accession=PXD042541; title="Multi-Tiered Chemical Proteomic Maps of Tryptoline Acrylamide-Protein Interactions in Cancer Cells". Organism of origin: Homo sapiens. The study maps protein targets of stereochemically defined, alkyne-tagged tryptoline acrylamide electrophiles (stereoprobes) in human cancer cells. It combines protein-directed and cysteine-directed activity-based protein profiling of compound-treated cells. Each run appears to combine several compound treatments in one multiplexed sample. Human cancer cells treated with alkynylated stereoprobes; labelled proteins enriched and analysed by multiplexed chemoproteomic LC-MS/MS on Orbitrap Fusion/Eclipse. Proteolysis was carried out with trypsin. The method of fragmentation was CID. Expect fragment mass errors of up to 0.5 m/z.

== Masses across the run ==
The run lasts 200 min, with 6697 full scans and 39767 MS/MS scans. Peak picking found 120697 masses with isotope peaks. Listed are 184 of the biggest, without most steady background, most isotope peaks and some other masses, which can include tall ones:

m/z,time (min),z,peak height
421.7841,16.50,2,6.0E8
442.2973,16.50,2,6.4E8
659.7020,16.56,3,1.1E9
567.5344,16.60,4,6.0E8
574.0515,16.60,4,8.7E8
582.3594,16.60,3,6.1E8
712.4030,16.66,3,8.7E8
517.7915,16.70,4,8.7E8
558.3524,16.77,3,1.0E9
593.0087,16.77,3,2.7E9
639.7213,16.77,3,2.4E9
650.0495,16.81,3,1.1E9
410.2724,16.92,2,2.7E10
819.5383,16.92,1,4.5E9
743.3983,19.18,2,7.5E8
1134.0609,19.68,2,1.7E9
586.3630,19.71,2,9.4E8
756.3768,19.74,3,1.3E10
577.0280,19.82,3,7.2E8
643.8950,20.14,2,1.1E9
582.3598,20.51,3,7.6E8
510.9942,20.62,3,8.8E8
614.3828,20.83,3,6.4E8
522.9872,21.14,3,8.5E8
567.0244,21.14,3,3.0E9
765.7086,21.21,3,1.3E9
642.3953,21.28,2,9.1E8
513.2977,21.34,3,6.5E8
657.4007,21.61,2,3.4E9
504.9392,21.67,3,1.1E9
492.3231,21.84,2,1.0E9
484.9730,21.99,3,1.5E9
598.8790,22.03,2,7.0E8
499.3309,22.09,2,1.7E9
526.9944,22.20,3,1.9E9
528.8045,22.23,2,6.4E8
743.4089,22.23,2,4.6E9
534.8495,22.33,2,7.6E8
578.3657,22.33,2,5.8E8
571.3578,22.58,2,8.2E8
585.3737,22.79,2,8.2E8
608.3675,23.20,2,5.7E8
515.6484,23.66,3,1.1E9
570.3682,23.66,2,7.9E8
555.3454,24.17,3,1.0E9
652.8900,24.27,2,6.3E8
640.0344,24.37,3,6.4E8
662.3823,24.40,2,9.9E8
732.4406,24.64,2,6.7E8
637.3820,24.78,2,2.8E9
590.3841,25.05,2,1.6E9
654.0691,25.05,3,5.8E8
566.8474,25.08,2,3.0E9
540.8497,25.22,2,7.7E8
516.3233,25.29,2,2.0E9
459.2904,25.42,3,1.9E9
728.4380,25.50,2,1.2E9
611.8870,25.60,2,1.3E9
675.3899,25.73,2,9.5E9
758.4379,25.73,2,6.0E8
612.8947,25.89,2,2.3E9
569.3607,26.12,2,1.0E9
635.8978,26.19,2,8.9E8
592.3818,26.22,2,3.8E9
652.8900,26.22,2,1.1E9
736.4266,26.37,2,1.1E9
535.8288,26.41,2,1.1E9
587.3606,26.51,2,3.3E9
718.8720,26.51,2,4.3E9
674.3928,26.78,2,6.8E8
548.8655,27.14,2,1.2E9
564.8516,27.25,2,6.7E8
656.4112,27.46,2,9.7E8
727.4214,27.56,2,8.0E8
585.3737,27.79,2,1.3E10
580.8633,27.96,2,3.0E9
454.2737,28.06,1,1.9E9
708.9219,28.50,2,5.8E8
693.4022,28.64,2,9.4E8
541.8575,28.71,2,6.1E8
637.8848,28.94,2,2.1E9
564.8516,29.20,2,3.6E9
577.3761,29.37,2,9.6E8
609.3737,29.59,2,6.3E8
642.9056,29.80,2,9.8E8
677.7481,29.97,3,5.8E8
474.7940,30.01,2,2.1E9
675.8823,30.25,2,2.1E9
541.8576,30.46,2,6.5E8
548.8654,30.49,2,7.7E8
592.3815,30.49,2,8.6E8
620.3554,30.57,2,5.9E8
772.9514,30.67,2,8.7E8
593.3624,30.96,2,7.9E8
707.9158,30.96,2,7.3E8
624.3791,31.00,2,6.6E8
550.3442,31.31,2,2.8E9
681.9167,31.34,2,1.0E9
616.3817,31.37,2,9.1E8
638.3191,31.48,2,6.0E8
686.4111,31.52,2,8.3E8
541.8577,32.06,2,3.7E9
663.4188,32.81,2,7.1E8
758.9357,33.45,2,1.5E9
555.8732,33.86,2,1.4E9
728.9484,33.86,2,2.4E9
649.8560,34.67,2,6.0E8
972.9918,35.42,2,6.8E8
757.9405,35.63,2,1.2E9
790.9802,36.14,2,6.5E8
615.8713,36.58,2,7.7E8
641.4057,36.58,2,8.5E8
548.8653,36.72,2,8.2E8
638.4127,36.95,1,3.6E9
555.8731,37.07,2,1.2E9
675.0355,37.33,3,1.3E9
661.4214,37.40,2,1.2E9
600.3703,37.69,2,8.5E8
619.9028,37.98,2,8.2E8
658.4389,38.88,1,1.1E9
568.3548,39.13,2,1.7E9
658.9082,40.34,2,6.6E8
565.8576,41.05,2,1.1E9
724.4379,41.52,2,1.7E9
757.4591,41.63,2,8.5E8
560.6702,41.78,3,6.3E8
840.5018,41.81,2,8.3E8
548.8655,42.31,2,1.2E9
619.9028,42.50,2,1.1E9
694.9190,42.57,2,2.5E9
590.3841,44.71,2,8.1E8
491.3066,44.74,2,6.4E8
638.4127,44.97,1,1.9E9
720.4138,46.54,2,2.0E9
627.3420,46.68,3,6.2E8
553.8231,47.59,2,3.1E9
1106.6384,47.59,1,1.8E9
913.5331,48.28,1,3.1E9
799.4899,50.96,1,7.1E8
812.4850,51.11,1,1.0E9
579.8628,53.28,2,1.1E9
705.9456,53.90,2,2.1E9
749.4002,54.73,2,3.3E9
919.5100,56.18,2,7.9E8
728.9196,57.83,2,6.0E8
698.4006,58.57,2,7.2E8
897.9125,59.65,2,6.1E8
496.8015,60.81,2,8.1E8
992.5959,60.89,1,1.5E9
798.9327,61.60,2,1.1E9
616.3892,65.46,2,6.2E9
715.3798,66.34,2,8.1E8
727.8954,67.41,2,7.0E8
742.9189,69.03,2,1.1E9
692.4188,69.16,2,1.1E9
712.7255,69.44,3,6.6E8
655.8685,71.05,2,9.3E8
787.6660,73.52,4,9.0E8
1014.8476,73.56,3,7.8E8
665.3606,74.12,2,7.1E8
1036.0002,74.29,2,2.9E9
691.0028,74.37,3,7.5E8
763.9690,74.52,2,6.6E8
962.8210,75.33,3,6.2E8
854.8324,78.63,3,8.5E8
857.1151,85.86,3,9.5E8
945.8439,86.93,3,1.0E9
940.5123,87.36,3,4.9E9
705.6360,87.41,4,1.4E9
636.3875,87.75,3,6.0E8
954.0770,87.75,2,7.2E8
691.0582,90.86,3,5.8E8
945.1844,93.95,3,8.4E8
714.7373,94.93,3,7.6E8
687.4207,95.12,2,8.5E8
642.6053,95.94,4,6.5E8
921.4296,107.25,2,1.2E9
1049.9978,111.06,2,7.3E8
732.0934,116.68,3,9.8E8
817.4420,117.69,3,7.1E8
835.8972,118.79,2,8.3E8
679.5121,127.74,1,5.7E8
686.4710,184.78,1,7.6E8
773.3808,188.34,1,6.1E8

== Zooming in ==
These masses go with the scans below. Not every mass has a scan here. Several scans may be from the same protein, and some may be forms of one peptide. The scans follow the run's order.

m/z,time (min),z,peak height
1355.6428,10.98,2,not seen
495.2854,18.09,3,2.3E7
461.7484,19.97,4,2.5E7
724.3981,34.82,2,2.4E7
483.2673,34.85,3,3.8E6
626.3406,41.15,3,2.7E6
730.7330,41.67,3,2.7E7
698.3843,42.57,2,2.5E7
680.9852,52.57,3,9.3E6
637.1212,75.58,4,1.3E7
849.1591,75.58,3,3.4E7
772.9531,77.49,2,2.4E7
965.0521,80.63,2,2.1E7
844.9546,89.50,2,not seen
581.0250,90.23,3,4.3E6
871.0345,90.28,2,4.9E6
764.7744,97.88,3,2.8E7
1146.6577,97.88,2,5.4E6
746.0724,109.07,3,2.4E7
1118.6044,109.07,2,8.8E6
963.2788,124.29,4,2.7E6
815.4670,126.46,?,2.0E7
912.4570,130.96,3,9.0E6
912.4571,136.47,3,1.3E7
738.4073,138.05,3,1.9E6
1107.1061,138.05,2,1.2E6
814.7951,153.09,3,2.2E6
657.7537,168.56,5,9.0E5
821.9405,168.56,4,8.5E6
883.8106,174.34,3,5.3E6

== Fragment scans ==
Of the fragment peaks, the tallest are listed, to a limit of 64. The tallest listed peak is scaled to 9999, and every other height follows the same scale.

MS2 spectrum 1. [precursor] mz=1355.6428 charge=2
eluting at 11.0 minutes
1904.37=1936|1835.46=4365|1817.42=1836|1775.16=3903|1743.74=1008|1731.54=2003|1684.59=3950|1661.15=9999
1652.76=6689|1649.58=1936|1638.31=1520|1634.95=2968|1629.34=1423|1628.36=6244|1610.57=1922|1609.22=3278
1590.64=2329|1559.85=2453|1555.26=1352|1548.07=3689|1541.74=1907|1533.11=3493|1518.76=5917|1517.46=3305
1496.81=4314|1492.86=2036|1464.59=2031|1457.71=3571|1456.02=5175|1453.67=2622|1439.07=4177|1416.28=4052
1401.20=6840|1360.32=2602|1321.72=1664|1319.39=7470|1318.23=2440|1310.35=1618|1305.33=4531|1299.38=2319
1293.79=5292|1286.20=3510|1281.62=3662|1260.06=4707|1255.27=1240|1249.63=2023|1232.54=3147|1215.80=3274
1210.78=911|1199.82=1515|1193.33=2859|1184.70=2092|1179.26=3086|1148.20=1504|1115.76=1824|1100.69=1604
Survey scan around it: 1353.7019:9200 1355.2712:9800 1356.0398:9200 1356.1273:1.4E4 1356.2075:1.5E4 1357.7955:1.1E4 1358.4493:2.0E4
Fragment ions: no assignments
Match: unknown

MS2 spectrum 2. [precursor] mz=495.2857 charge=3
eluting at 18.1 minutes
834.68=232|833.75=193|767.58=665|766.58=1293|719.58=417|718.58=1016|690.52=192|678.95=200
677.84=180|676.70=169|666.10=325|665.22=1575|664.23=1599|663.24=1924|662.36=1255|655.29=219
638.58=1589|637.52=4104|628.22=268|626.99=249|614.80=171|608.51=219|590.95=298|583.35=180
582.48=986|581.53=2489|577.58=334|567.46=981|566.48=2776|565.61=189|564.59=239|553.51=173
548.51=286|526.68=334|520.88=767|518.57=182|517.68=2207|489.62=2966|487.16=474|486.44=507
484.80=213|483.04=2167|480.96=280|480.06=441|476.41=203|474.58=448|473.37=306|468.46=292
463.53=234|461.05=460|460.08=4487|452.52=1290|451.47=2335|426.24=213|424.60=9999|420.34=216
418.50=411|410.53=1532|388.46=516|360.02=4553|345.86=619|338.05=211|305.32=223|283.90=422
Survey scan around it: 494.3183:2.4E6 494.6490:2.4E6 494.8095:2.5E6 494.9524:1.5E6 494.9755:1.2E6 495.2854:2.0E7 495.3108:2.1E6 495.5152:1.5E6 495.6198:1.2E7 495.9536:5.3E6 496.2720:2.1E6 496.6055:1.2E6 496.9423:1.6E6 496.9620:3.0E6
Fragment ions:
451.47 → y1 +K(+304.21)
566.48 → y2 +D
637.52 → y3 +A
766.58 → y4 +E
418.50 → b1 +(+304.21)-L
581.53 → b2 +Y
718.58 → b3 +H
360.02 → b3^2
424.60 → b4^2 +E
460.08 → b5^2 +A
517.68 → b6^2 +D
548.51 → y2-H2O
489.62 → precursor-H2O^3
567.46 → y2 M+1
582.48 → b2 M+1
638.58 → y3 M+1
719.58 → b3 M+1
767.58 → y4 M+1
Match: (+304.21)-LYHEADK(+304.21) (prob. 0.99)
Source protein: TIP41-like protein (TIPRL, O75663)

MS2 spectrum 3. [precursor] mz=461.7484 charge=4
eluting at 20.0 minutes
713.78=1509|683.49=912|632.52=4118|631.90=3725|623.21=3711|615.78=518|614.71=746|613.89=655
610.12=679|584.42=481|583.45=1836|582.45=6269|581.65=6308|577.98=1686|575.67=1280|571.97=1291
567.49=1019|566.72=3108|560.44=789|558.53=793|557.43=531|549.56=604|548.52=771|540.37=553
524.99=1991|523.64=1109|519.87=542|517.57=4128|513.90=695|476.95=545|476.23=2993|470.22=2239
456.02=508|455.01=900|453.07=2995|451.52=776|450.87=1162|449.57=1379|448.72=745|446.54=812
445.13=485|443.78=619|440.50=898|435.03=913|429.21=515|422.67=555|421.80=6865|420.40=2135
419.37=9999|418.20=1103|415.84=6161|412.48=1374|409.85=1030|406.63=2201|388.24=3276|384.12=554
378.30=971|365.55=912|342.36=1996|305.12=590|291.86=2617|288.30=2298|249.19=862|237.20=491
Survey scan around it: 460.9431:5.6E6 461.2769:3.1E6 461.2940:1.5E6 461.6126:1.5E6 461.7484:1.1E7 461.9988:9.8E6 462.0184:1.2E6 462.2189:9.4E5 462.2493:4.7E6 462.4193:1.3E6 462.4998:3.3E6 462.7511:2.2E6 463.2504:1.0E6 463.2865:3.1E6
Fragment ions:
288.30 → y2 +LR
419.37 → y3 +M
291.86 → y4^2 +Y
683.49 → y5 +T
342.36 → y5^2
558.53 → y6^2 +K(+304.21)
523.64 → y10^3
577.98 → y11^3 +Y
365.55 → b6^2
581.65 → b7^2 +K(+304.21)
388.24 → b7^3
631.90 → b8^2 +T
421.80 → b8^3
713.78 → b9^2 +Y
249.19 → a2
420.40 → y3 M+1
Match: LYHEADK(+304.21)TYMLR (prob. 0.99)
Source protein: TIP41-like protein (TIPRL, O75663)

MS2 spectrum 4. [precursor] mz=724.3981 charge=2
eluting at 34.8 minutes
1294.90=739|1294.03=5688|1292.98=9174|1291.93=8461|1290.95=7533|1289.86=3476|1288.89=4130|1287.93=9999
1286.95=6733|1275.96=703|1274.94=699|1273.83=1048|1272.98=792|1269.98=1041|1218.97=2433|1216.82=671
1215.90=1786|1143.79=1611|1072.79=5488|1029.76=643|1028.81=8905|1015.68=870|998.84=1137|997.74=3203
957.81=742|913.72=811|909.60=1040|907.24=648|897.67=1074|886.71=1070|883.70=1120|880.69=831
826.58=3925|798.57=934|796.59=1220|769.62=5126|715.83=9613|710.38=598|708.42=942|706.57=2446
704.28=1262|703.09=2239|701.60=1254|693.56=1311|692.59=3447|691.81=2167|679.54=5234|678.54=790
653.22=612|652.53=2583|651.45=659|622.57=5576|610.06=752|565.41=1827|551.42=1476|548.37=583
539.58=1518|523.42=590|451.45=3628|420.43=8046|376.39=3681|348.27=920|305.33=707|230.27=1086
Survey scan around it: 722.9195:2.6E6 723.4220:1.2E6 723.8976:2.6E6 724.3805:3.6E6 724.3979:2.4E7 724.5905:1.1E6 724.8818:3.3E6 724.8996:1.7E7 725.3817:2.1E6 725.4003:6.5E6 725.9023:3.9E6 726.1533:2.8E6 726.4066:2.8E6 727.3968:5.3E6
Fragment ions:
451.45 → y1 +K(+304.21)
565.41 → y2 +N
622.57 → y3 +G
769.62 → y4 +F
897.67 → y5 +Q
1028.81 → y6 +M
420.43 → b1 +(+304.21)-D
551.42 → b2 +M
679.54 → b3 +Q
826.58 → b4 +F
883.70 → b5 +G
997.74 → b6 +N
548.37 → y2-NH3
880.69 → y5-NH3
523.42 → a2
651.45 → a3
798.57 → a4
715.83 → precursor-H2O^2
998.84 → b6 M+1
1029.76 → y6 M+1
Match: (+304.21)-DMQFGNK(+304.21) (prob. 0.99)
Source protein: All trans-polyprenyl-diphosphate synthase PDSS2 (PDSS2, Q86YH6)

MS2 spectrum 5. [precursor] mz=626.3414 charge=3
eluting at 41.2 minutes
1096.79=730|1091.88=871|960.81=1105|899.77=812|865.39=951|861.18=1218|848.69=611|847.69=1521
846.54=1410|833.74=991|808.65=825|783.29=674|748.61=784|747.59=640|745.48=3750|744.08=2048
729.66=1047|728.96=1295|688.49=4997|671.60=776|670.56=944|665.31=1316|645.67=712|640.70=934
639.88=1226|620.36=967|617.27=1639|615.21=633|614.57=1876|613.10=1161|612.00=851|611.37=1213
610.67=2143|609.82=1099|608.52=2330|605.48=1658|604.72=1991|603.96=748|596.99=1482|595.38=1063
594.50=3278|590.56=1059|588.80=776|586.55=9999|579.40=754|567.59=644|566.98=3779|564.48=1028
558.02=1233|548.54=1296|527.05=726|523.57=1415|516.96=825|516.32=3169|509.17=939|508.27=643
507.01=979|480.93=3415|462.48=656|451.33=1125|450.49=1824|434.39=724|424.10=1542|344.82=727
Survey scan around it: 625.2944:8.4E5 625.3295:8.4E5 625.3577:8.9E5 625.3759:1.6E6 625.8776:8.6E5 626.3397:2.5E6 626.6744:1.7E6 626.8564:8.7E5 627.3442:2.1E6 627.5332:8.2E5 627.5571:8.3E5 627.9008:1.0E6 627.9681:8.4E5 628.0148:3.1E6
Fragment ions:
688.49 → y6
344.82 → y6^2
745.48 → y7 +G
846.54 → y8 +T
424.10 → y8^2
748.61 → b4
847.69 → b5 +V
960.81 → b6 +L
480.93 → b6^2
566.98 → b8^2 +AT
558.02 → b8-H2O^2
586.55 → b9-H2O^2
848.69 → b5 M+1
Match: (+304.21)-LQSDVLATGPTSNNR (prob. 0.90)
Source protein: DENN domain-containing protein 5B (DENND5B, Q6ZUT9)

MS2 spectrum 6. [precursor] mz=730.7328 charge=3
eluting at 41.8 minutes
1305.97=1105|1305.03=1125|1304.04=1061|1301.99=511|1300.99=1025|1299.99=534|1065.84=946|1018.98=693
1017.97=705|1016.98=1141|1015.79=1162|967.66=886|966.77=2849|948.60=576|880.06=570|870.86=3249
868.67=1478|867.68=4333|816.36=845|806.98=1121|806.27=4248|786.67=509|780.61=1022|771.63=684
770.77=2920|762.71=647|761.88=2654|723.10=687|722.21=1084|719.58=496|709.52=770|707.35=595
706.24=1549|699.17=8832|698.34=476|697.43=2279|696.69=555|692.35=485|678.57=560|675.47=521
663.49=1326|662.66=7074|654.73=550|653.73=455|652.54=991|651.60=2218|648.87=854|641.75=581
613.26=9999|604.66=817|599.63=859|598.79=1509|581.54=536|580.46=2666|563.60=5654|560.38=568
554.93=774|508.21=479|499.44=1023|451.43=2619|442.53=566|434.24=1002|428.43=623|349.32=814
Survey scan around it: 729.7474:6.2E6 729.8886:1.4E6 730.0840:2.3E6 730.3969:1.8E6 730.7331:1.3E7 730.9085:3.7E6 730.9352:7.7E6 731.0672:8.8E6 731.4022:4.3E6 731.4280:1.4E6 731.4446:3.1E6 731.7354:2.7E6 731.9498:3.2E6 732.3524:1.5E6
Fragment ions:
451.43 → y1 +K(+304.21)
580.46 → y2 +E
651.60 → y3 +A
780.61 → y4 +E
867.68 → y5 +S
966.77 → y6 +V
1065.84 → y7 +V
654.73 → y9^2 +NQ
816.36 → y11^2 +HW
560.38 → b3 +(+304.21)-SPA
349.32 → b4^2 +H
442.53 → b5^2 +W
499.44 → b6^2 +N
563.60 → b7^2 +Q
613.26 → b8^2 +V
662.66 → b9^2 +V
706.24 → b10^2 +S
770.77 → b11^2 +E
806.27 → b12^2 +A
870.86 → b13^2 +E
948.60 → y6-H2O
761.88 → b11-H2O^2 or b11-NH3^2
581.54 → y2 M+1
652.54 → y3 M+1
868.67 → y5 M+1
967.66 → y6 M+1
Match: (+304.21)-SPAHWNQVVSEAEK(+304.21) (prob. 0.99)
Source protein: All trans-polyprenyl-diphosphate synthase PDSS2 (PDSS2, Q86YH6)

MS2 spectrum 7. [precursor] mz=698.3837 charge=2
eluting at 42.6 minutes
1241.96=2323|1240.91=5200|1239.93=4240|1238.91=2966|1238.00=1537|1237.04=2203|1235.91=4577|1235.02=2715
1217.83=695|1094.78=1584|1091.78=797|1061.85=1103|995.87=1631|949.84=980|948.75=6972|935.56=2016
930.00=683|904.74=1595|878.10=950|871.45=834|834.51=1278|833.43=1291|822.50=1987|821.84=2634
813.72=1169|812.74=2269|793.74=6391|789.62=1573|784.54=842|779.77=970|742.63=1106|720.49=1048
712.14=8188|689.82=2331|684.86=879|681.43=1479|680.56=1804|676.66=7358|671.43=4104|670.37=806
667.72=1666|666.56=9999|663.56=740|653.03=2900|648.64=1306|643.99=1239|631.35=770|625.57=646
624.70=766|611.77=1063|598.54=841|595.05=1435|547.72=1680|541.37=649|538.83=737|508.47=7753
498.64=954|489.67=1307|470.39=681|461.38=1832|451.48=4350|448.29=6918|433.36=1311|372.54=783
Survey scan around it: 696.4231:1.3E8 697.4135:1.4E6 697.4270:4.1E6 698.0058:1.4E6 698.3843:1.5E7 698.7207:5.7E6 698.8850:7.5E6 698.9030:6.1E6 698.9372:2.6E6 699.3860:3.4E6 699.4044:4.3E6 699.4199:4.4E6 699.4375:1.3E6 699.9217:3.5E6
Fragment ions:
448.29 → y3 +LC(+57.02)R
834.51 → y7
935.56 → y8 +T
461.38 → b2 +(+304.21)-GV
720.49 → b5 +TSA
948.75 → b7 +ID
631.35 → b4-H2O
433.36 → a2
949.84 → b7 M+1
Match: (+304.21)-GVTSAIDLC(+57.02)R (prob. 0.98)
Source protein: All trans-polyprenyl-diphosphate synthase PDSS2 (PDSS2, Q86YH6)

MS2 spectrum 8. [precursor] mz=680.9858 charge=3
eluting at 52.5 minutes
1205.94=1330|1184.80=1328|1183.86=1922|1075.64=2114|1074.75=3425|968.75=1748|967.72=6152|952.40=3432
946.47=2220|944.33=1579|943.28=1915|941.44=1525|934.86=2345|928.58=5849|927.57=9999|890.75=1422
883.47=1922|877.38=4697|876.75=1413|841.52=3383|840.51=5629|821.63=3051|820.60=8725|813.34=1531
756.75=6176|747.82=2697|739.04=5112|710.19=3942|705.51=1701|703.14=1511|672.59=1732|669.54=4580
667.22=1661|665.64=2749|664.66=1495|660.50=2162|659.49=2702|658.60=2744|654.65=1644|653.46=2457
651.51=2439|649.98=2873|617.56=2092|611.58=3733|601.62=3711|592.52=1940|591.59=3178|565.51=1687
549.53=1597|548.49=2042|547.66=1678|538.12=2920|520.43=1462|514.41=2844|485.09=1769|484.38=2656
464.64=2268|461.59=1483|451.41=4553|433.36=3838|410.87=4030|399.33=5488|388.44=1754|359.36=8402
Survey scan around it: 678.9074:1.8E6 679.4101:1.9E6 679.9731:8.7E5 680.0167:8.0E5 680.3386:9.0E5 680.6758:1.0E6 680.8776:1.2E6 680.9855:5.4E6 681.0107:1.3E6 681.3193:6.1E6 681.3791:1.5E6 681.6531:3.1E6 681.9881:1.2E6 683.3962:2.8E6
Fragment ions:
399.33 → y3 +SHR
514.41 → y4 +D
840.51 → y6 +YY
927.57 → y7 +S
464.64 → y7^2
1074.75 → y8 +F
538.12 → y8^2
611.58 → y9^2 +F
433.36 → b1 +(+304.21)-Q
520.43 → b2 +S
591.59 → b3 +A
705.51 → b4 +N
820.60 → b5 +D
967.72 → b6 +F
601.62 → b8^2 +FS
484.38 → y11^3 or b6^2
821.63 → b5 M+1
841.52 → y6 M+1
928.58 → y7 M+1
968.75 → b6 M+1
1075.64 → y8 M+1
Match: (+304.21)-QSANDFFSYYDSHR (prob. 0.99)
Source protein: Nuclear pore complex protein Nup205 (NUP205, Q92621)

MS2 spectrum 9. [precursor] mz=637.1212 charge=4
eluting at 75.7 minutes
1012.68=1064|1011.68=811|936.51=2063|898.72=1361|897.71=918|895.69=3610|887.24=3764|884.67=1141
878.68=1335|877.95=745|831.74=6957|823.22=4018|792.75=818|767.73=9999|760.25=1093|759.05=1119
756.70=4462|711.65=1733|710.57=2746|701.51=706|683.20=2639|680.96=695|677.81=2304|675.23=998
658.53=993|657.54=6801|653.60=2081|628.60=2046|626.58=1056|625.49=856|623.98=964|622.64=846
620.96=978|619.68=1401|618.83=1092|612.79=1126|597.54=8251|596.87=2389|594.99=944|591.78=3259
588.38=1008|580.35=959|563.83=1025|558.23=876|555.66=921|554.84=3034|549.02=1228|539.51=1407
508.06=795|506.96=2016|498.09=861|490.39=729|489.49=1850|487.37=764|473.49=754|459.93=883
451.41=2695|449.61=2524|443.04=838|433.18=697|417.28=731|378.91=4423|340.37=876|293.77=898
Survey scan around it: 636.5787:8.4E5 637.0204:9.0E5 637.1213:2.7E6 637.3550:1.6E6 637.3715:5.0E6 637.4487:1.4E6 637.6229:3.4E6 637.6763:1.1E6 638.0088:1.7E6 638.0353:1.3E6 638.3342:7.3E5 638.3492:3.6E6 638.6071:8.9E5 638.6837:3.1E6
Fragment ions:
451.41 → y1 +K(+304.21)
417.28 → y4^2 +LIR
539.51 → y6^2 +ED
653.60 → y8^2 +LD
710.57 → y9^2 +N
767.73 → y10^2 +N
831.74 → y11^2 +Q
895.69 → y12^2 +Q
489.49 → b2 +(+304.21)-AL
657.54 → b4 +PA
756.70 → b5 +V
884.67 → b6 +Q
1012.68 → b7 +Q
620.96 → b9^2 +NN
677.81 → b10^2 +L
701.51 → y9-H2O^2
554.84 → y11^3 or b8-H2O^2
490.39 → b2 M+1
658.53 → b4 M+1
Match: (+304.21)-ALPAVQQNNLDEDLIRK(+304.21) (prob. 0.99)
Source protein: Ubiquitin-like modifier-activating enzyme 1 (UBA1, P22314)

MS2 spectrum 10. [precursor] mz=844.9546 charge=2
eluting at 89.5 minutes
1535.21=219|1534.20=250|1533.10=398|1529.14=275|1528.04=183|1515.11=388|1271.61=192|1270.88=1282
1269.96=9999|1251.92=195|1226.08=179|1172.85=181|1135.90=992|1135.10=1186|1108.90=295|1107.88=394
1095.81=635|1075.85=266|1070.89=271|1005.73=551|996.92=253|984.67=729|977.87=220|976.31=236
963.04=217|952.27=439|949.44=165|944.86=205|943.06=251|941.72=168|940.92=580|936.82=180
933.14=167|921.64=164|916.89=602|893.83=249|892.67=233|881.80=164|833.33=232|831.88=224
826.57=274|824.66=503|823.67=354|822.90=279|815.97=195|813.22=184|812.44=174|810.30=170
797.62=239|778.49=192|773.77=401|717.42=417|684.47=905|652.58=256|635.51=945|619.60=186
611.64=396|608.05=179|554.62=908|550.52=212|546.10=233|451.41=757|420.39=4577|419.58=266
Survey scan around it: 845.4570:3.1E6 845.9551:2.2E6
Fragment ions:
684.47 → y6
797.62 → y7 +I
944.86 → y8 +F
1075.85 → y9 +M
1269.96 → y11 +PP
635.51 → y11^2
420.39 → b1 +(+304.21)-D
892.67 → b5
1005.73 → b6 +I
1515.11 → b11
717.42 → a4
1270.88 → y11 M+1
Match: (+304.21)-DPPMFIPTPVDR (prob. 0.95)
Source protein: Nuclear pore complex protein Nup205 (NUP205, Q92621)

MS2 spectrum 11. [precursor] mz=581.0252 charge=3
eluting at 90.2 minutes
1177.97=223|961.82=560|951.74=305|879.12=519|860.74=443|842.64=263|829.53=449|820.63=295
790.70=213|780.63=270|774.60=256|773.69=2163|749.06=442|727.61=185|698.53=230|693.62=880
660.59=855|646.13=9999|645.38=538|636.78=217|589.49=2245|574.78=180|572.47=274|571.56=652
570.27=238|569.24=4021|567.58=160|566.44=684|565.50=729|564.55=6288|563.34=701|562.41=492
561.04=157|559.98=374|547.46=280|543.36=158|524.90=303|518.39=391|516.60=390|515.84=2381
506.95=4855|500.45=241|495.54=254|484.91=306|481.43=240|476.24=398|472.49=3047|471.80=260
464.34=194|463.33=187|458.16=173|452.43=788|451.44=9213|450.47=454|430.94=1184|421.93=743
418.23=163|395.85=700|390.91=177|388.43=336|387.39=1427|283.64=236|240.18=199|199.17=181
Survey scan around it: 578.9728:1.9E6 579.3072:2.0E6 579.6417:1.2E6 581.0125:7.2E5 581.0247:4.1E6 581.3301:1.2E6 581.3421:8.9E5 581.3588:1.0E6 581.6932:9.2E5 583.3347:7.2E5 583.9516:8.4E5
Fragment ions:
451.44 → y1 +K(+304.21)
564.55 → y2 +L
693.62 → y3 +E
780.63 → y4 +S
484.91 → y6^2 +ST
547.46 → b2 +(+304.21)-EL
660.59 → b3 +L
773.69 → b4 +I
387.39 → b4^2
860.74 → b5 +S
430.94 → b5^2
961.82 → b6 +T
481.43 → b6^2
646.13 → b9^2 +SEL
842.64 → b5-H2O
421.93 → b5-H2O^2
472.49 → b6-H2O^2
515.84 → b7-H2O^2
452.43 → y1 M+1
565.50 → y2 M+1
774.60 → b4 M+1
Match: (+304.21)-ELLISTSELK(+304.21) (prob. 0.99)
Source protein: All trans-polyprenyl-diphosphate synthase PDSS1 (PDSS1, Q5T2R2)

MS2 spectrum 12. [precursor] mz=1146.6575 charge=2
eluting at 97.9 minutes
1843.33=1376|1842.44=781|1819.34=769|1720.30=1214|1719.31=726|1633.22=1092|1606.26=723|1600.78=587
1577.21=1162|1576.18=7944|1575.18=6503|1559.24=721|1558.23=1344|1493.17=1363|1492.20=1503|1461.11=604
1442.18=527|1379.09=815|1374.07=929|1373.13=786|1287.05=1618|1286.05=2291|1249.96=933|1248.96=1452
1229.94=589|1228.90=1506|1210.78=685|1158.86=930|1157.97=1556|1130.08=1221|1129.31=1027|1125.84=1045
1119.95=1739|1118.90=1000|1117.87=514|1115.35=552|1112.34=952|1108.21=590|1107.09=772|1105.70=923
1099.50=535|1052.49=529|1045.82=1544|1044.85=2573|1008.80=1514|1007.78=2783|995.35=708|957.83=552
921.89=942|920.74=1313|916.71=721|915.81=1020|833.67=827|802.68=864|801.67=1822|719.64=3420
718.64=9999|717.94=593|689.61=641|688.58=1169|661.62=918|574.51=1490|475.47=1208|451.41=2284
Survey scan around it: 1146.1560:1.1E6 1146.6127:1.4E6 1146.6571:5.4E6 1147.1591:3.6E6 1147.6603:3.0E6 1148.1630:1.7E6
Fragment ions:
451.41 → y1 +K(+304.21)
661.62 → y3 +PL
718.64 → y4 +G
833.67 → y5 +D
920.74 → y6 +S
1007.78 → y7 +S
1248.96 → y9 +LQ
1492.20 → y11 +NE
1719.31 → y13 +NL
475.47 → b2 +(+304.21)-GI
574.51 → b3 +V
688.58 → b4 +N
801.67 → b5 +L
915.81 → b6 +N
1044.85 → b7 +E
1157.97 → b8 +L
1286.05 → b9 +Q
1373.13 → b10 +S
1575.18 → b12 +SD
1117.87 → y8-H2O
1442.18 → b11-H2O
719.64 → y4 M+1
802.68 → b5 M+1
916.71 → b6 M+1
921.89 → y6 M+1
1008.80 → y7 M+1
1045.82 → b7 M+1
1158.86 → b8 M+1
1249.96 → y9 M+1
1287.05 → b9 M+1
1493.17 → y11 M+1
1576.18 → b12 M+1
Match: (+304.21)-GIVNLNELQSSDGPLK(+304.21) (prob. 0.99)
Source protein: All trans-polyprenyl-diphosphate synthase PDSS2 (PDSS2, Q86YH6)

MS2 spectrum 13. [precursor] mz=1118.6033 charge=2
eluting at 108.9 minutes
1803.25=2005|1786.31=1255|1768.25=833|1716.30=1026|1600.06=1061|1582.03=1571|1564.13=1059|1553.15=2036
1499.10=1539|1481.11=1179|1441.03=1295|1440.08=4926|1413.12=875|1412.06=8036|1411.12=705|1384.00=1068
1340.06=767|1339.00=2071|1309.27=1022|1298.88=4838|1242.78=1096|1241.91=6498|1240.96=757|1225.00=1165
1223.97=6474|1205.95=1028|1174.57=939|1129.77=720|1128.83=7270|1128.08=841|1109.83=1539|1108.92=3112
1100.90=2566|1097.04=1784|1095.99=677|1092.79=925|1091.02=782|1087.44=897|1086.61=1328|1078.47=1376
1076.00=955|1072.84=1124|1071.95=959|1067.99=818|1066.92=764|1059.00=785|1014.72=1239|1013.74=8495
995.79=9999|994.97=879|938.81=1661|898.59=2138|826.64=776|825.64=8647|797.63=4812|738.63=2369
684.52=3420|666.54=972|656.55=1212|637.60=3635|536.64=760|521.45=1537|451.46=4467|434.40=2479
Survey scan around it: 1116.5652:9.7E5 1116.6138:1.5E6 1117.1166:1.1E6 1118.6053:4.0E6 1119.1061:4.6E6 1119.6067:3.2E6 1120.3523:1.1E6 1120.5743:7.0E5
Fragment ions:
451.46 → y1 +K(+304.21)
637.60 → y2 +W
738.63 → y3 +T
825.64 → y4 +S
938.81 → y5 +I
995.79 → y6 +G
1108.92 → y7 +I
1223.97 → y8 +D
1339.00 → y9 +D
1440.08 → y10 +T
1553.15 → y11 +I
1716.30 → y12 +Y
1803.25 → y13 +S
434.40 → b1 +(+304.21)-E
521.45 → b2 +S
684.52 → b3 +Y
797.63 → b4 +I
898.59 → b5 +T
1013.74 → b6 +D
1128.83 → b7 +D
1241.91 → b8 +I
1298.88 → b9 +G
1412.06 → b10 +I
1499.10 → b11 +S
1600.06 → b12 +T
1786.31 → b13 +W
1091.02 → y7-H2O
1205.95 → y8-H2O
666.54 → b3-H2O
1481.11 → b11-H2O
1582.03 → b12-H2O
1768.25 → b13-H2O
656.55 → a3
1384.00 → a10
826.64 → y4 M+1
1014.72 → b6 M+1
1129.77 → b7 M+1
1225.00 → y8 M+1
1242.78 → b8 M+1
1340.06 → y9 M+1
1413.12 → b10 M+1
1441.03 → y10 M+1
Match: (+304.21)-ESYITDDIGISTWK(+304.21) (prob. 0.99)
Source protein: All trans-polyprenyl-diphosphate synthase PDSS2 (PDSS2, Q86YH6)

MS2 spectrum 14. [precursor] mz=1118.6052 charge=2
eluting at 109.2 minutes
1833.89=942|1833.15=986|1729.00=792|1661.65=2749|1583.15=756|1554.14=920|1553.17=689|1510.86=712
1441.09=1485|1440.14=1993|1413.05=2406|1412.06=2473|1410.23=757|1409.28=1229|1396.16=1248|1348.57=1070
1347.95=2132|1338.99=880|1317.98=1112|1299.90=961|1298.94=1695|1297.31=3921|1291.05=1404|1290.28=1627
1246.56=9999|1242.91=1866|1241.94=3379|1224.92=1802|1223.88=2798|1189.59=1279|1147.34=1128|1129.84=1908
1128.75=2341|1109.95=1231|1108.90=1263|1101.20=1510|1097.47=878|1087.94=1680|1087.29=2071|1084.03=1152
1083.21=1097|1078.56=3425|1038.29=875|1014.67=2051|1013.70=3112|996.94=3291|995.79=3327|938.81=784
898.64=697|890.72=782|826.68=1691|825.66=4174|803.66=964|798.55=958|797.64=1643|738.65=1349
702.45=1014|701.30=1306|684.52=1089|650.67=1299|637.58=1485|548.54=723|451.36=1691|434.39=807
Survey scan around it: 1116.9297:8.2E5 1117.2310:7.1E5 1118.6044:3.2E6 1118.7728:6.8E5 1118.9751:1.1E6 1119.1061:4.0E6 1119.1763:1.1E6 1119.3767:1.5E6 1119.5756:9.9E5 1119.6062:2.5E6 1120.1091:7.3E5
Same precursor as scan 13 and at about the same time. The peaks in common include that scan's y3, y4, y5, y6, y7, y8, y9 and y11.
Fragment ions:
637.58 → y2 +WK(+304.21)
738.65 → y3 +T
825.66 → y4 +S
938.81 → y5 +I
995.79 → y6 +G
1108.90 → y7 +I
1223.88 → y8 +D
1338.99 → y9 +D
1553.17 → y11 +IT
434.39 → b1 +(+304.21)-E
684.52 → b3 +SY
797.64 → b4 +I
898.64 → b5 +T
1013.70 → b6 +D
1128.75 → b7 +D
1241.94 → b8 +I
1298.94 → b9 +G
1412.06 → b10 +I
798.55 → b4 M+1
826.68 → y4 M+1
1014.67 → b6 M+1
1129.84 → b7 M+1
1224.92 → y8 M+1
1242.91 → b8 M+1
1299.90 → b9 M+1
1413.05 → b10 M+1
Match: (+304.21)-ESYITDDIGISTWK(+304.21) (prob. 0.99)
Source protein: All trans-polyprenyl-diphosphate synthase PDSS2 (PDSS2, Q86YH6)

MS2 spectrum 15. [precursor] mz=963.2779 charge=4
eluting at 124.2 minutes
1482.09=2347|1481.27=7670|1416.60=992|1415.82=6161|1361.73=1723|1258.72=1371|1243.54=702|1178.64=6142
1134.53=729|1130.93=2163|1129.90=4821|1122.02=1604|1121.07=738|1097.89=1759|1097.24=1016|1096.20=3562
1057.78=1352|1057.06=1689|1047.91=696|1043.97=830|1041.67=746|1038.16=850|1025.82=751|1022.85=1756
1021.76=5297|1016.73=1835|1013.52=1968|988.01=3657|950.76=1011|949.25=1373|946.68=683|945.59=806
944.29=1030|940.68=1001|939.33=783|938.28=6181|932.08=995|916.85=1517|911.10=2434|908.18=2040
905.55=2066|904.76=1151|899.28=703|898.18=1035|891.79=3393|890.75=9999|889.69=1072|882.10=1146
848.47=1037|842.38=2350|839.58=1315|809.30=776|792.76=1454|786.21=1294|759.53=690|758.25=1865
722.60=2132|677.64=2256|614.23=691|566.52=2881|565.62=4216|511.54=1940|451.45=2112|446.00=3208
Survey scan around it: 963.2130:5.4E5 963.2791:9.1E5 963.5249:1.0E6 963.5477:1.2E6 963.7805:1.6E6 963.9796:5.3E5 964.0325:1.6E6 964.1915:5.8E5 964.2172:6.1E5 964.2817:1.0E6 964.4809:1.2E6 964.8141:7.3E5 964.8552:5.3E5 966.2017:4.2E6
Fragment ions:
451.45 → y1 +K(+304.21)
566.52 → y2 +D
722.60 → y4 +GV
890.75 → y6 +PA
446.00 → y6^2
1021.76 → y7 +M
511.54 → y7^2
908.18 → y19^3
759.53 → b4
1016.73 → b6 +EQ
1129.90 → b7 +L
565.62 → b7^2
614.23 → b8^2 +P
1122.02 → b14^2
1178.64 → b15^2 +L
1481.27 → b20^2
891.79 → y6 M+1
1022.85 → y7 M+1
1130.93 → b7 M+1
Match: (+304.21)-LQNVEQLPPDEIK(+304.21)ELC(+57.02)QSVMPAGVDK(+304.21) (prob. 0.99)
Source protein: Nuclear pore complex protein Nup205 (NUP205, Q92621)

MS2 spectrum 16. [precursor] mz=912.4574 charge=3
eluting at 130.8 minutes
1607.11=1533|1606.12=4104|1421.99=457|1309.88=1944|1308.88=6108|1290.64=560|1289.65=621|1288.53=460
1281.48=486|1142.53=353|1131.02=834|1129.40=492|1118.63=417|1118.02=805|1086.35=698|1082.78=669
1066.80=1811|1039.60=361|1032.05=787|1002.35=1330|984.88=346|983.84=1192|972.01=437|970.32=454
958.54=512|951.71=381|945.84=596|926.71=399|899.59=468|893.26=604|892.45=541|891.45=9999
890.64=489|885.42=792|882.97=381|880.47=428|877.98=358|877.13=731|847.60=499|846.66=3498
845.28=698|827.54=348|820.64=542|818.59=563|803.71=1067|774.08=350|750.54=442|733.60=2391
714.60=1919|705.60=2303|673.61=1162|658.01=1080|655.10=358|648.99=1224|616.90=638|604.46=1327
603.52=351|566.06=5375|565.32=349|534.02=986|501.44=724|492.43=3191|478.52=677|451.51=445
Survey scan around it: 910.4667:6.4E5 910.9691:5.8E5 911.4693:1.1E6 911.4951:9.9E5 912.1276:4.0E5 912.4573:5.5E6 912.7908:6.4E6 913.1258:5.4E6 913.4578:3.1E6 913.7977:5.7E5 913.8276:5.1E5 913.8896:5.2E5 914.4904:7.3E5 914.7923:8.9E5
Fragment ions:
501.44 → y4
673.61 → y6 +GD
820.64 → y7 +F
951.71 → y8 +M
1082.78 → y9 +M
1308.88 → y11 +PE
655.10 → y11^2
1421.99 → y12 +L
1606.12 → y14 +PS
877.13 → y15^2 +M(+15.99)
945.84 → y16^2 +H
1002.35 → y17^2 +L
1066.80 → y18^2 +E
604.46 → b3 +(+304.21)-LAD
733.60 → b4 +E
846.66 → b5 +L
983.84 → b6 +H
492.43 → b6^2
1131.02 → b7 +M(+15.99)
566.06 → b7^2
658.01 → b9^2 +PS
714.60 → b10^2 +L
893.26 → b13^2 +PEM
1118.02 → b17^2
1281.48 → b20^2 +NVL
705.60 → b10-H2O^2 or a4
803.71 → y14^2 or y7-NH3
847.60 → b5 M+1
984.88 → b6 M+1
1309.88 → y11 M+1
1607.11 → y14 M+1
Match: (+304.21)-LADELHM(+15.99)PSLPEMMFGDNVLR (prob. 0.99)
Source protein: TIP41-like protein (TIPRL, O75663)

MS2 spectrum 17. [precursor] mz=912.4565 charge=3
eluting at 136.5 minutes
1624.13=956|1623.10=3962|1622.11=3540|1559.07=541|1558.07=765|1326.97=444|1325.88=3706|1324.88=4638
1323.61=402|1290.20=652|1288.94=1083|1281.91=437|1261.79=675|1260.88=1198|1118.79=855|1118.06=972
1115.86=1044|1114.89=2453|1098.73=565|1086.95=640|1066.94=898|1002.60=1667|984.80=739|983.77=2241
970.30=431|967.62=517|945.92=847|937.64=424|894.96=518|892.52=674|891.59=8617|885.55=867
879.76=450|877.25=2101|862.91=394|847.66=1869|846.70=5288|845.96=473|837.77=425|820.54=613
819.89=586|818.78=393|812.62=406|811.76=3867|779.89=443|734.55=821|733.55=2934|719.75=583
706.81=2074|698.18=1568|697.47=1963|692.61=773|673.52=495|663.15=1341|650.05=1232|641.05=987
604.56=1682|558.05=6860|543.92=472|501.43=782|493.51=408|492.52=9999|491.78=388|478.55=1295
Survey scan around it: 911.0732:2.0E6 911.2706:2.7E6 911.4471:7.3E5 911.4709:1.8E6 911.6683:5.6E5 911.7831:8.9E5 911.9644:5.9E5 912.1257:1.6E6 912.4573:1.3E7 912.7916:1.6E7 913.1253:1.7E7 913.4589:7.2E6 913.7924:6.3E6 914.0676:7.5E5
Same precursor as scan 16, but 6 min later. A modification may sit on another residue here, which would move the fragments between the two sites. The peaks in common include that scan's b6^2, b17^2, y4, y6, y7, y15^2, y16^2 and y18^2.
Fragment ions:
501.43 → y4
673.52 → y6 +GD
820.54 → y7 +F
967.62 → y8 +M(+15.99)
1098.73 → y9 +M
1324.88 → y11 +PE
663.15 → y11^2
719.75 → y12^2 +L
1622.11 → y14 +PS
811.76 → y14^2
877.25 → y15^2 +M
945.92 → y16^2 +H
1066.94 → y18^2 +EL
604.56 → b3 +(+304.21)-LAD
733.55 → b4 +E
846.70 → b5 +L
983.77 → b6 +H
492.52 → b6^2
1114.89 → b7 +M
558.05 → b7^2
650.05 → b9^2 +PS
706.81 → b10^2 +L
819.89 → b12^2 +PE
1118.06 → b17^2
697.47 → b10-H2O^2
818.78 → a5
734.55 → b4 M+1
847.66 → b5 M+1
984.80 → b6 M+1
1115.86 → b7 M+1
1325.88 → y11 M+1
1623.10 → y14 M+1
Match: (+304.21)-LADELHMPSLPEMM(+15.99)FGDNVLR (prob. 0.60); (+304.21)-LADELHMPSLPEM(+15.99)MFGDNVLR (prob. 0.35)
Source protein: TIP41-like protein (TIPRL, O75663)

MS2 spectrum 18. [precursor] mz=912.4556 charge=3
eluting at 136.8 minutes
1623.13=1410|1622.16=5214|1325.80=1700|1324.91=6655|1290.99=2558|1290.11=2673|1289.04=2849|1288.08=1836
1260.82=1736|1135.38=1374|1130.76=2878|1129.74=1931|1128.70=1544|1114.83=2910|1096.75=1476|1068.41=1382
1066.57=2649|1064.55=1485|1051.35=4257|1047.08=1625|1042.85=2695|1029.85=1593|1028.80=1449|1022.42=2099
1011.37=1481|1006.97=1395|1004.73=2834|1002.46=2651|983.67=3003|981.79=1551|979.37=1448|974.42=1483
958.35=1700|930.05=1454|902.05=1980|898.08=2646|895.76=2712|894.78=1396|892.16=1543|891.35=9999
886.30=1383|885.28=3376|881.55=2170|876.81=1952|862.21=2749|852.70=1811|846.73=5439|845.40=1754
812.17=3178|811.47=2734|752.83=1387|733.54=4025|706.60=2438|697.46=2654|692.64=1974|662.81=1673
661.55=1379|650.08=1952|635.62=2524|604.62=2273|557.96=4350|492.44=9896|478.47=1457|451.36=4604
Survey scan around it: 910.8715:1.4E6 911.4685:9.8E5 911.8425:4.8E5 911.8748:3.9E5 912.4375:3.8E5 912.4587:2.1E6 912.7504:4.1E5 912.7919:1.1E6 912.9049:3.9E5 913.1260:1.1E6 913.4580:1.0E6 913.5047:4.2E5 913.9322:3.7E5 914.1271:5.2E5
Same precursor as scan 16, but 6 min later. A modification may sit on another residue here, which would move the fragments between the two sites. Shared peaks include scan 16's b3, b4, b5, b6, b6^2, y17^2 and y18^2.
Fragment ions:
1324.91 → y11
1622.16 → y14 +PSL
1002.46 → y17^2 +LHM
1066.57 → y18^2 +E
604.62 → b3 +(+304.21)-LAD
733.54 → b4 +E
846.73 → b5 +L
983.67 → b6 +H
492.44 → b6^2
1114.83 → b7 +M
557.96 → b7^2
650.08 → b9^2 +PS
706.60 → b10^2 +L
885.28 → b13^2 +PEM
1096.75 → b7-H2O
1325.80 → y11 M+1
1623.13 → y14 M+1
Match: (+304.21)-LADELHMPSLPEMM(+15.99)FGDNVLR (prob. 0.60); (+304.21)-LADELHMPSLPEM(+15.99)MFGDNVLR (prob. 0.30)
Source protein: TIP41-like protein (TIPRL, O75663)

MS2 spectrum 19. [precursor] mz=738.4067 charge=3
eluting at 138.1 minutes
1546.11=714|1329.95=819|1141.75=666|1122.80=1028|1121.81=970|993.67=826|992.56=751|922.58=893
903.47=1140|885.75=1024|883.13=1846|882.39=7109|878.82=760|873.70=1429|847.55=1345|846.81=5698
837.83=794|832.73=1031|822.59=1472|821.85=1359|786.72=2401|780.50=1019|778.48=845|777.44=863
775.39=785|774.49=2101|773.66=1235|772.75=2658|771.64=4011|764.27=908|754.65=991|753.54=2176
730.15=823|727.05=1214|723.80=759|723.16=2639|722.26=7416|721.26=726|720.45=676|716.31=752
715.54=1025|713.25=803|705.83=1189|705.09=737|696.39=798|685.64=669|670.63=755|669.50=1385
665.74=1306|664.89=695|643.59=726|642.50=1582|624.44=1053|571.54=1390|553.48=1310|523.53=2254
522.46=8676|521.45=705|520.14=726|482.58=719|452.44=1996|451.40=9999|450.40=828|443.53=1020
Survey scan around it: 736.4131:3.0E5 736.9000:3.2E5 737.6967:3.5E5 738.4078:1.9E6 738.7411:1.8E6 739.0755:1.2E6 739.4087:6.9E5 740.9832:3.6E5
Fragment ions:
451.40 → y1 +K(+304.21)
522.46 → y2 +A
669.50 → y3 +F
443.53 → y5^2 +TD
722.26 → y10^2
786.72 → y11^2 +E
821.85 → y12^2 +A
878.82 → y13^2 +L
571.54 → b6
642.50 → b7 +A
771.64 → b8 +E
715.54 → b14^2
846.81 → b16^2 +DF
882.39 → b17^2 +A
553.48 → b6-H2O
624.44 → b7-H2O
753.54 → b8-H2O
452.44 → y1 M+1
523.53 → y2 M+1
643.59 → b7 M+1
670.63 → y3 M+1
754.65 → b8-H2O M+1
Match: SLVASLAEPDFVVTDFAK(+304.21) (prob. 0.90)
Source protein: Ubiquitin-like modifier-activating enzyme 1 (UBA1, P22314)

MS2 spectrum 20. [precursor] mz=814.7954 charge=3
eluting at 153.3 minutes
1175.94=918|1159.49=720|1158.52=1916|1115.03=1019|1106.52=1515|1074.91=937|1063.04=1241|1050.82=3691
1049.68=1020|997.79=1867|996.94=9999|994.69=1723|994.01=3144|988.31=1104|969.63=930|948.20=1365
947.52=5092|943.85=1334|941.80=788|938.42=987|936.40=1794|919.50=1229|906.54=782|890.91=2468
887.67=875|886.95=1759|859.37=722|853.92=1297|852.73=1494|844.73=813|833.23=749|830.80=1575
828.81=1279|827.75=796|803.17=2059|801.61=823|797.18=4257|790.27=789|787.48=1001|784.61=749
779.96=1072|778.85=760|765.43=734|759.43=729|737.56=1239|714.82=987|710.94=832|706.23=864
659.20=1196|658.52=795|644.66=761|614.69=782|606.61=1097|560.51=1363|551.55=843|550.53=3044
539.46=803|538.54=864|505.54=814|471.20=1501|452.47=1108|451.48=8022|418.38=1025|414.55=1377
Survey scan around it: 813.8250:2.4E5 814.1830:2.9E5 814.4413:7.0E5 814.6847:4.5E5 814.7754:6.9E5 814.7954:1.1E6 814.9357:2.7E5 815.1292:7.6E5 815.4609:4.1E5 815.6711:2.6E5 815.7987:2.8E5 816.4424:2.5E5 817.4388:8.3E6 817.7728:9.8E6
Fragment ions:
451.48 → y1 +K(+304.21)
550.53 → y2 +V
778.85 → y4 +DL
418.38 → b1 +(+304.21)-I
644.66 → b3 +LI
830.80 → b5 +GE
943.85 → b6 +L
1074.91 → b7 +M
1175.94 → b8 +T
833.23 → b13^2
890.91 → b14^2 +D
996.94 → b16^2 +LV
658.52 → b10-H2O^2
452.47 → y1 M+1
551.55 → y2 M+1
Match: (+304.21)-ILIGELMTSASDEDLVK(+304.21) (prob. 0.99)
Source protein: DENN domain-containing protein 5B (DENND5B, Q6ZUT9)

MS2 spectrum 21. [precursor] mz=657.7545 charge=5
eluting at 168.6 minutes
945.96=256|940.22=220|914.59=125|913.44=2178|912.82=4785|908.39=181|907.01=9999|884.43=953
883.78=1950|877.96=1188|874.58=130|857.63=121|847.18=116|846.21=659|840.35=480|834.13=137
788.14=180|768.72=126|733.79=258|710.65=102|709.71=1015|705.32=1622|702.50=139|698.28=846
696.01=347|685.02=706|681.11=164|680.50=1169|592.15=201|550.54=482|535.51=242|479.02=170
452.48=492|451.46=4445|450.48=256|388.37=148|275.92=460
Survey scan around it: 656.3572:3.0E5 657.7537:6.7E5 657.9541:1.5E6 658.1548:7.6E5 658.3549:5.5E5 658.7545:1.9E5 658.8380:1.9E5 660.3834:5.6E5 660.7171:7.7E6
Fragment ions:
451.46 → y1 +K(+304.21)
550.54 → y2 +V
275.92 → y2^2
883.78 → b20^3
912.82 → b21^3 +S
Match: (+304.21)-FFEEVLLFEDELHDHGVSSLSVK(+304.21) (prob. 0.90)
Source protein: TIP41-like protein (TIPRL, O75663)

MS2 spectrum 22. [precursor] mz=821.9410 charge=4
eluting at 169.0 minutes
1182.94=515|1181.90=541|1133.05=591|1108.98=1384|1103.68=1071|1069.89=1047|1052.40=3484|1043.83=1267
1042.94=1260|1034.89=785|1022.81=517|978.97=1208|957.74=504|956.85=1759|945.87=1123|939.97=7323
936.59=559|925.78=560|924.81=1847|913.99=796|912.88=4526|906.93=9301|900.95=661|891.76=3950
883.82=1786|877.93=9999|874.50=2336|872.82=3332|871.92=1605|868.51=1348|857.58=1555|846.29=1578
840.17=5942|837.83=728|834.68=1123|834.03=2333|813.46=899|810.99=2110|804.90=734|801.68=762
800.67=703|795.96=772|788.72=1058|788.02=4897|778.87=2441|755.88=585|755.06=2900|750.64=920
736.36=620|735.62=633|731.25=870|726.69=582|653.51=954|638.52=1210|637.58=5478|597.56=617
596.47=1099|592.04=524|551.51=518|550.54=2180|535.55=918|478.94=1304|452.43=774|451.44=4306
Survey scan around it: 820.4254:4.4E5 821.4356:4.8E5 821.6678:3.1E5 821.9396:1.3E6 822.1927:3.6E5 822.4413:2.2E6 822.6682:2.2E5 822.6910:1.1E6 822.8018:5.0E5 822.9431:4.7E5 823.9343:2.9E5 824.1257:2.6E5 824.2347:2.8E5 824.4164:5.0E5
Same neutral mass as scan 21, at another charge and at about the same time. The peaks in common include scan 21's b20^3, b21^3, y1 and y2.
Fragment ions:
451.44 → y1 +K(+304.21)
550.54 → y2 +V
637.58 → y3 +S
750.64 → y4 +L
924.81 → y6 +SS
735.62 → y11^2
978.97 → y15^2
1052.40 → y16^2 +F
1108.98 → y17^2 +L
452.43 → b1 +(+304.21)-F
857.58 → b4 +FEE
535.55 → b6^2 +VL
1034.89 → b14^2
755.06 → b16^3 +HG
883.82 → b20^3
912.88 → b21^3 +S
551.51 → y2 M+1
638.52 → y3 M+1
925.78 → y6 M+1
Match: (+304.21)-FFEEVLLFEDELHDHGVSSLSVK(+304.21) (prob. 0.99)
Source protein: TIP41-like protein (TIPRL, O75663)

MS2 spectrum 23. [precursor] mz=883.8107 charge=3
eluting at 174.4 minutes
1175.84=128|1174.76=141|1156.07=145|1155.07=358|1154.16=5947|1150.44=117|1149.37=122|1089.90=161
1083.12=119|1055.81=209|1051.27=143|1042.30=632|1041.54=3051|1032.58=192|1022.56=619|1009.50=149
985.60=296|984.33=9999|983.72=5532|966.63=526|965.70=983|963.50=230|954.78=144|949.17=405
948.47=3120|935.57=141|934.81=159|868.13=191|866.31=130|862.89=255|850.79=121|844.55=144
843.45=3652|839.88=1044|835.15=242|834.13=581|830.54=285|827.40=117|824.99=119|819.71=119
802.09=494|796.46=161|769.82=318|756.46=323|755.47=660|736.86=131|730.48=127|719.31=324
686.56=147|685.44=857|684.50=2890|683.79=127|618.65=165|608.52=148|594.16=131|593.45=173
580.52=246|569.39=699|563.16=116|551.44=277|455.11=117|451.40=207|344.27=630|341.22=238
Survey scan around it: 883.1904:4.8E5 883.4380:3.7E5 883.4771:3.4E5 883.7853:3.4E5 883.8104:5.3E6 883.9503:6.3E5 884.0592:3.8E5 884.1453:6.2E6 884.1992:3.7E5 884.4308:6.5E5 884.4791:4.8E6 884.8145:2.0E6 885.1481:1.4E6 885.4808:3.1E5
Fragment ions:
344.27 → y3 +PLD
569.39 → y5 +PQ
684.50 → y6 +D
755.47 → y7 +A
965.70 → y9 +PI
719.31 → b10^2
769.82 → b11^2 +T
948.47 → b14^2 +M(+15.99)PI
983.72 → b15^2 +A
1041.54 → b16^2 +D
551.44 → y5-H2O
834.13 → b12-H2O^2
843.45 → b12^2 or b5
685.44 → y6 M+1
756.46 → y7 M+1
966.63 → y9 M+1
Match: (+304.21)-ALQLLDEVLHTM(+15.99)PIADPQPLD (prob. 0.99)
Source protein: Mothers against decapentaplegic homolog 4 (SMAD4, Q13485)

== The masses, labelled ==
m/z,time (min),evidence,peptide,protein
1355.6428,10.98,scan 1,unassigned,-
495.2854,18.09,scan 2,(+304.21)-LYHEADK(+304.21),TIPRL
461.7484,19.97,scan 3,LYHEADK(+304.21)TYMLR,TIPRL
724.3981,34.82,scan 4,(+304.21)-DMQFGNK(+304.21),PDSS2
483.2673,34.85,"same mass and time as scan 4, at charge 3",(+304.21)-DMQFGNK(+304.21),PDSS2
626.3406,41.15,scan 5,(+304.21)-LQSDVLATGPTSNNR,DENND5B
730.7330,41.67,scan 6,(+304.21)-SPAHWNQVVSEAEK(+304.21),PDSS2
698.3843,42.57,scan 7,(+304.21)-GVTSAIDLC(+57.02)R,PDSS2
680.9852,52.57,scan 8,(+304.21)-QSANDFFSYYDSHR,NUP205
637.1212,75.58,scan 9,(+304.21)-ALPAVQQNNLDEDLIRK(+304.21),UBA1
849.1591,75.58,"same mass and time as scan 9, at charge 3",(+304.21)-ALPAVQQNNLDEDLIRK(+304.21),UBA1
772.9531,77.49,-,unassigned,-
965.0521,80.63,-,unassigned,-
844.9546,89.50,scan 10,(+304.21)-DPPMFIPTPVDR,NUP205
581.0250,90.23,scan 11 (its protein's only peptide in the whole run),(+304.21)-ELLISTSELK(+304.21),PDSS1 (rests on one peptide)
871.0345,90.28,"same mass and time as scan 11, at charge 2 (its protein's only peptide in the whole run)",(+304.21)-ELLISTSELK(+304.21),PDSS1 (rests on one peptide)
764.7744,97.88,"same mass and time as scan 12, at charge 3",(+304.21)-GIVNLNELQSSDGPLK(+304.21),PDSS2
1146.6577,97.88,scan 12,(+304.21)-GIVNLNELQSSDGPLK(+304.21),PDSS2
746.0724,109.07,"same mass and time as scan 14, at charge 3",(+304.21)-ESYITDDIGISTWK(+304.21),PDSS2
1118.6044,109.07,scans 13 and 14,(+304.21)-ESYITDDIGISTWK(+304.21),PDSS2
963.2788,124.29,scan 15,(+304.21)-LQNVEQLPPDEIK(+304.21)ELC(+57.02)QSVMPAGVDK(+304.21),NUP205
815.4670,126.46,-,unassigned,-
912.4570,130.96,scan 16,(+304.21)-LADELHM(+15.99)PSLPEMMFGDNVLR,TIPRL
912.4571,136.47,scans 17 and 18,(+304.21)-LADELHMPSLPEMM(+15.99)FGDNVLR (site uncertain),TIPRL
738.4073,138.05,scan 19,SLVASLAEPDFVVTDFAK(+304.21),UBA1
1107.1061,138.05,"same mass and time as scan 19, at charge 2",SLVASLAEPDFVVTDFAK(+304.21),UBA1
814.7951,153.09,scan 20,(+304.21)-ILIGELMTSASDEDLVK(+304.21),DENND5B
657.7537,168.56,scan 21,(+304.21)-FFEEVLLFEDELHDHGVSSLSVK(+304.21),TIPRL
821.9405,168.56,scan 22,(+304.21)-FFEEVLLFEDELHDHGVSSLSVK(+304.21),TIPRL
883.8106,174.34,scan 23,(+304.21)-ALQLLDEVLHTM(+15.99)PIADPQPLD,SMAD4

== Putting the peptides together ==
- Scans 2, 3, 16, 17, 18, 21 and 22: 4 peptides of TIP41-like protein (TIPRL, O75663). These scans cover residues 36-56, 149-171 and 201-212 of its 272 residues.
- Scans 4, 6, 7, 12, 13 and 14: 5 peptides of All trans-polyprenyl-diphosphate synthase PDSS2 (PDSS2, Q86YH6). These scans cover residues 45-58, 164-186, 235-248 and 357-366 of its 399 residues.
- Scans 5 and 20: 2 peptides of DENN domain-containing protein 5B (DENND5B, Q6ZUT9). These scans cover residues 658-672 and 1042-1058 of its 1274 residues.
- Scans 8, 10 and 15: 3 peptides of Nuclear pore complex protein Nup205 (NUP205, Q92621). These scans cover residues 1604-1615, 1821-1834 and 1840-1865 of its 2012 residues.
- Scans 9 and 19: 2 peptides of Ubiquitin-like modifier-activating enzyme 1 (UBA1, P22314). These scans cover residues 305-322 and 369-385 of its 1058 residues.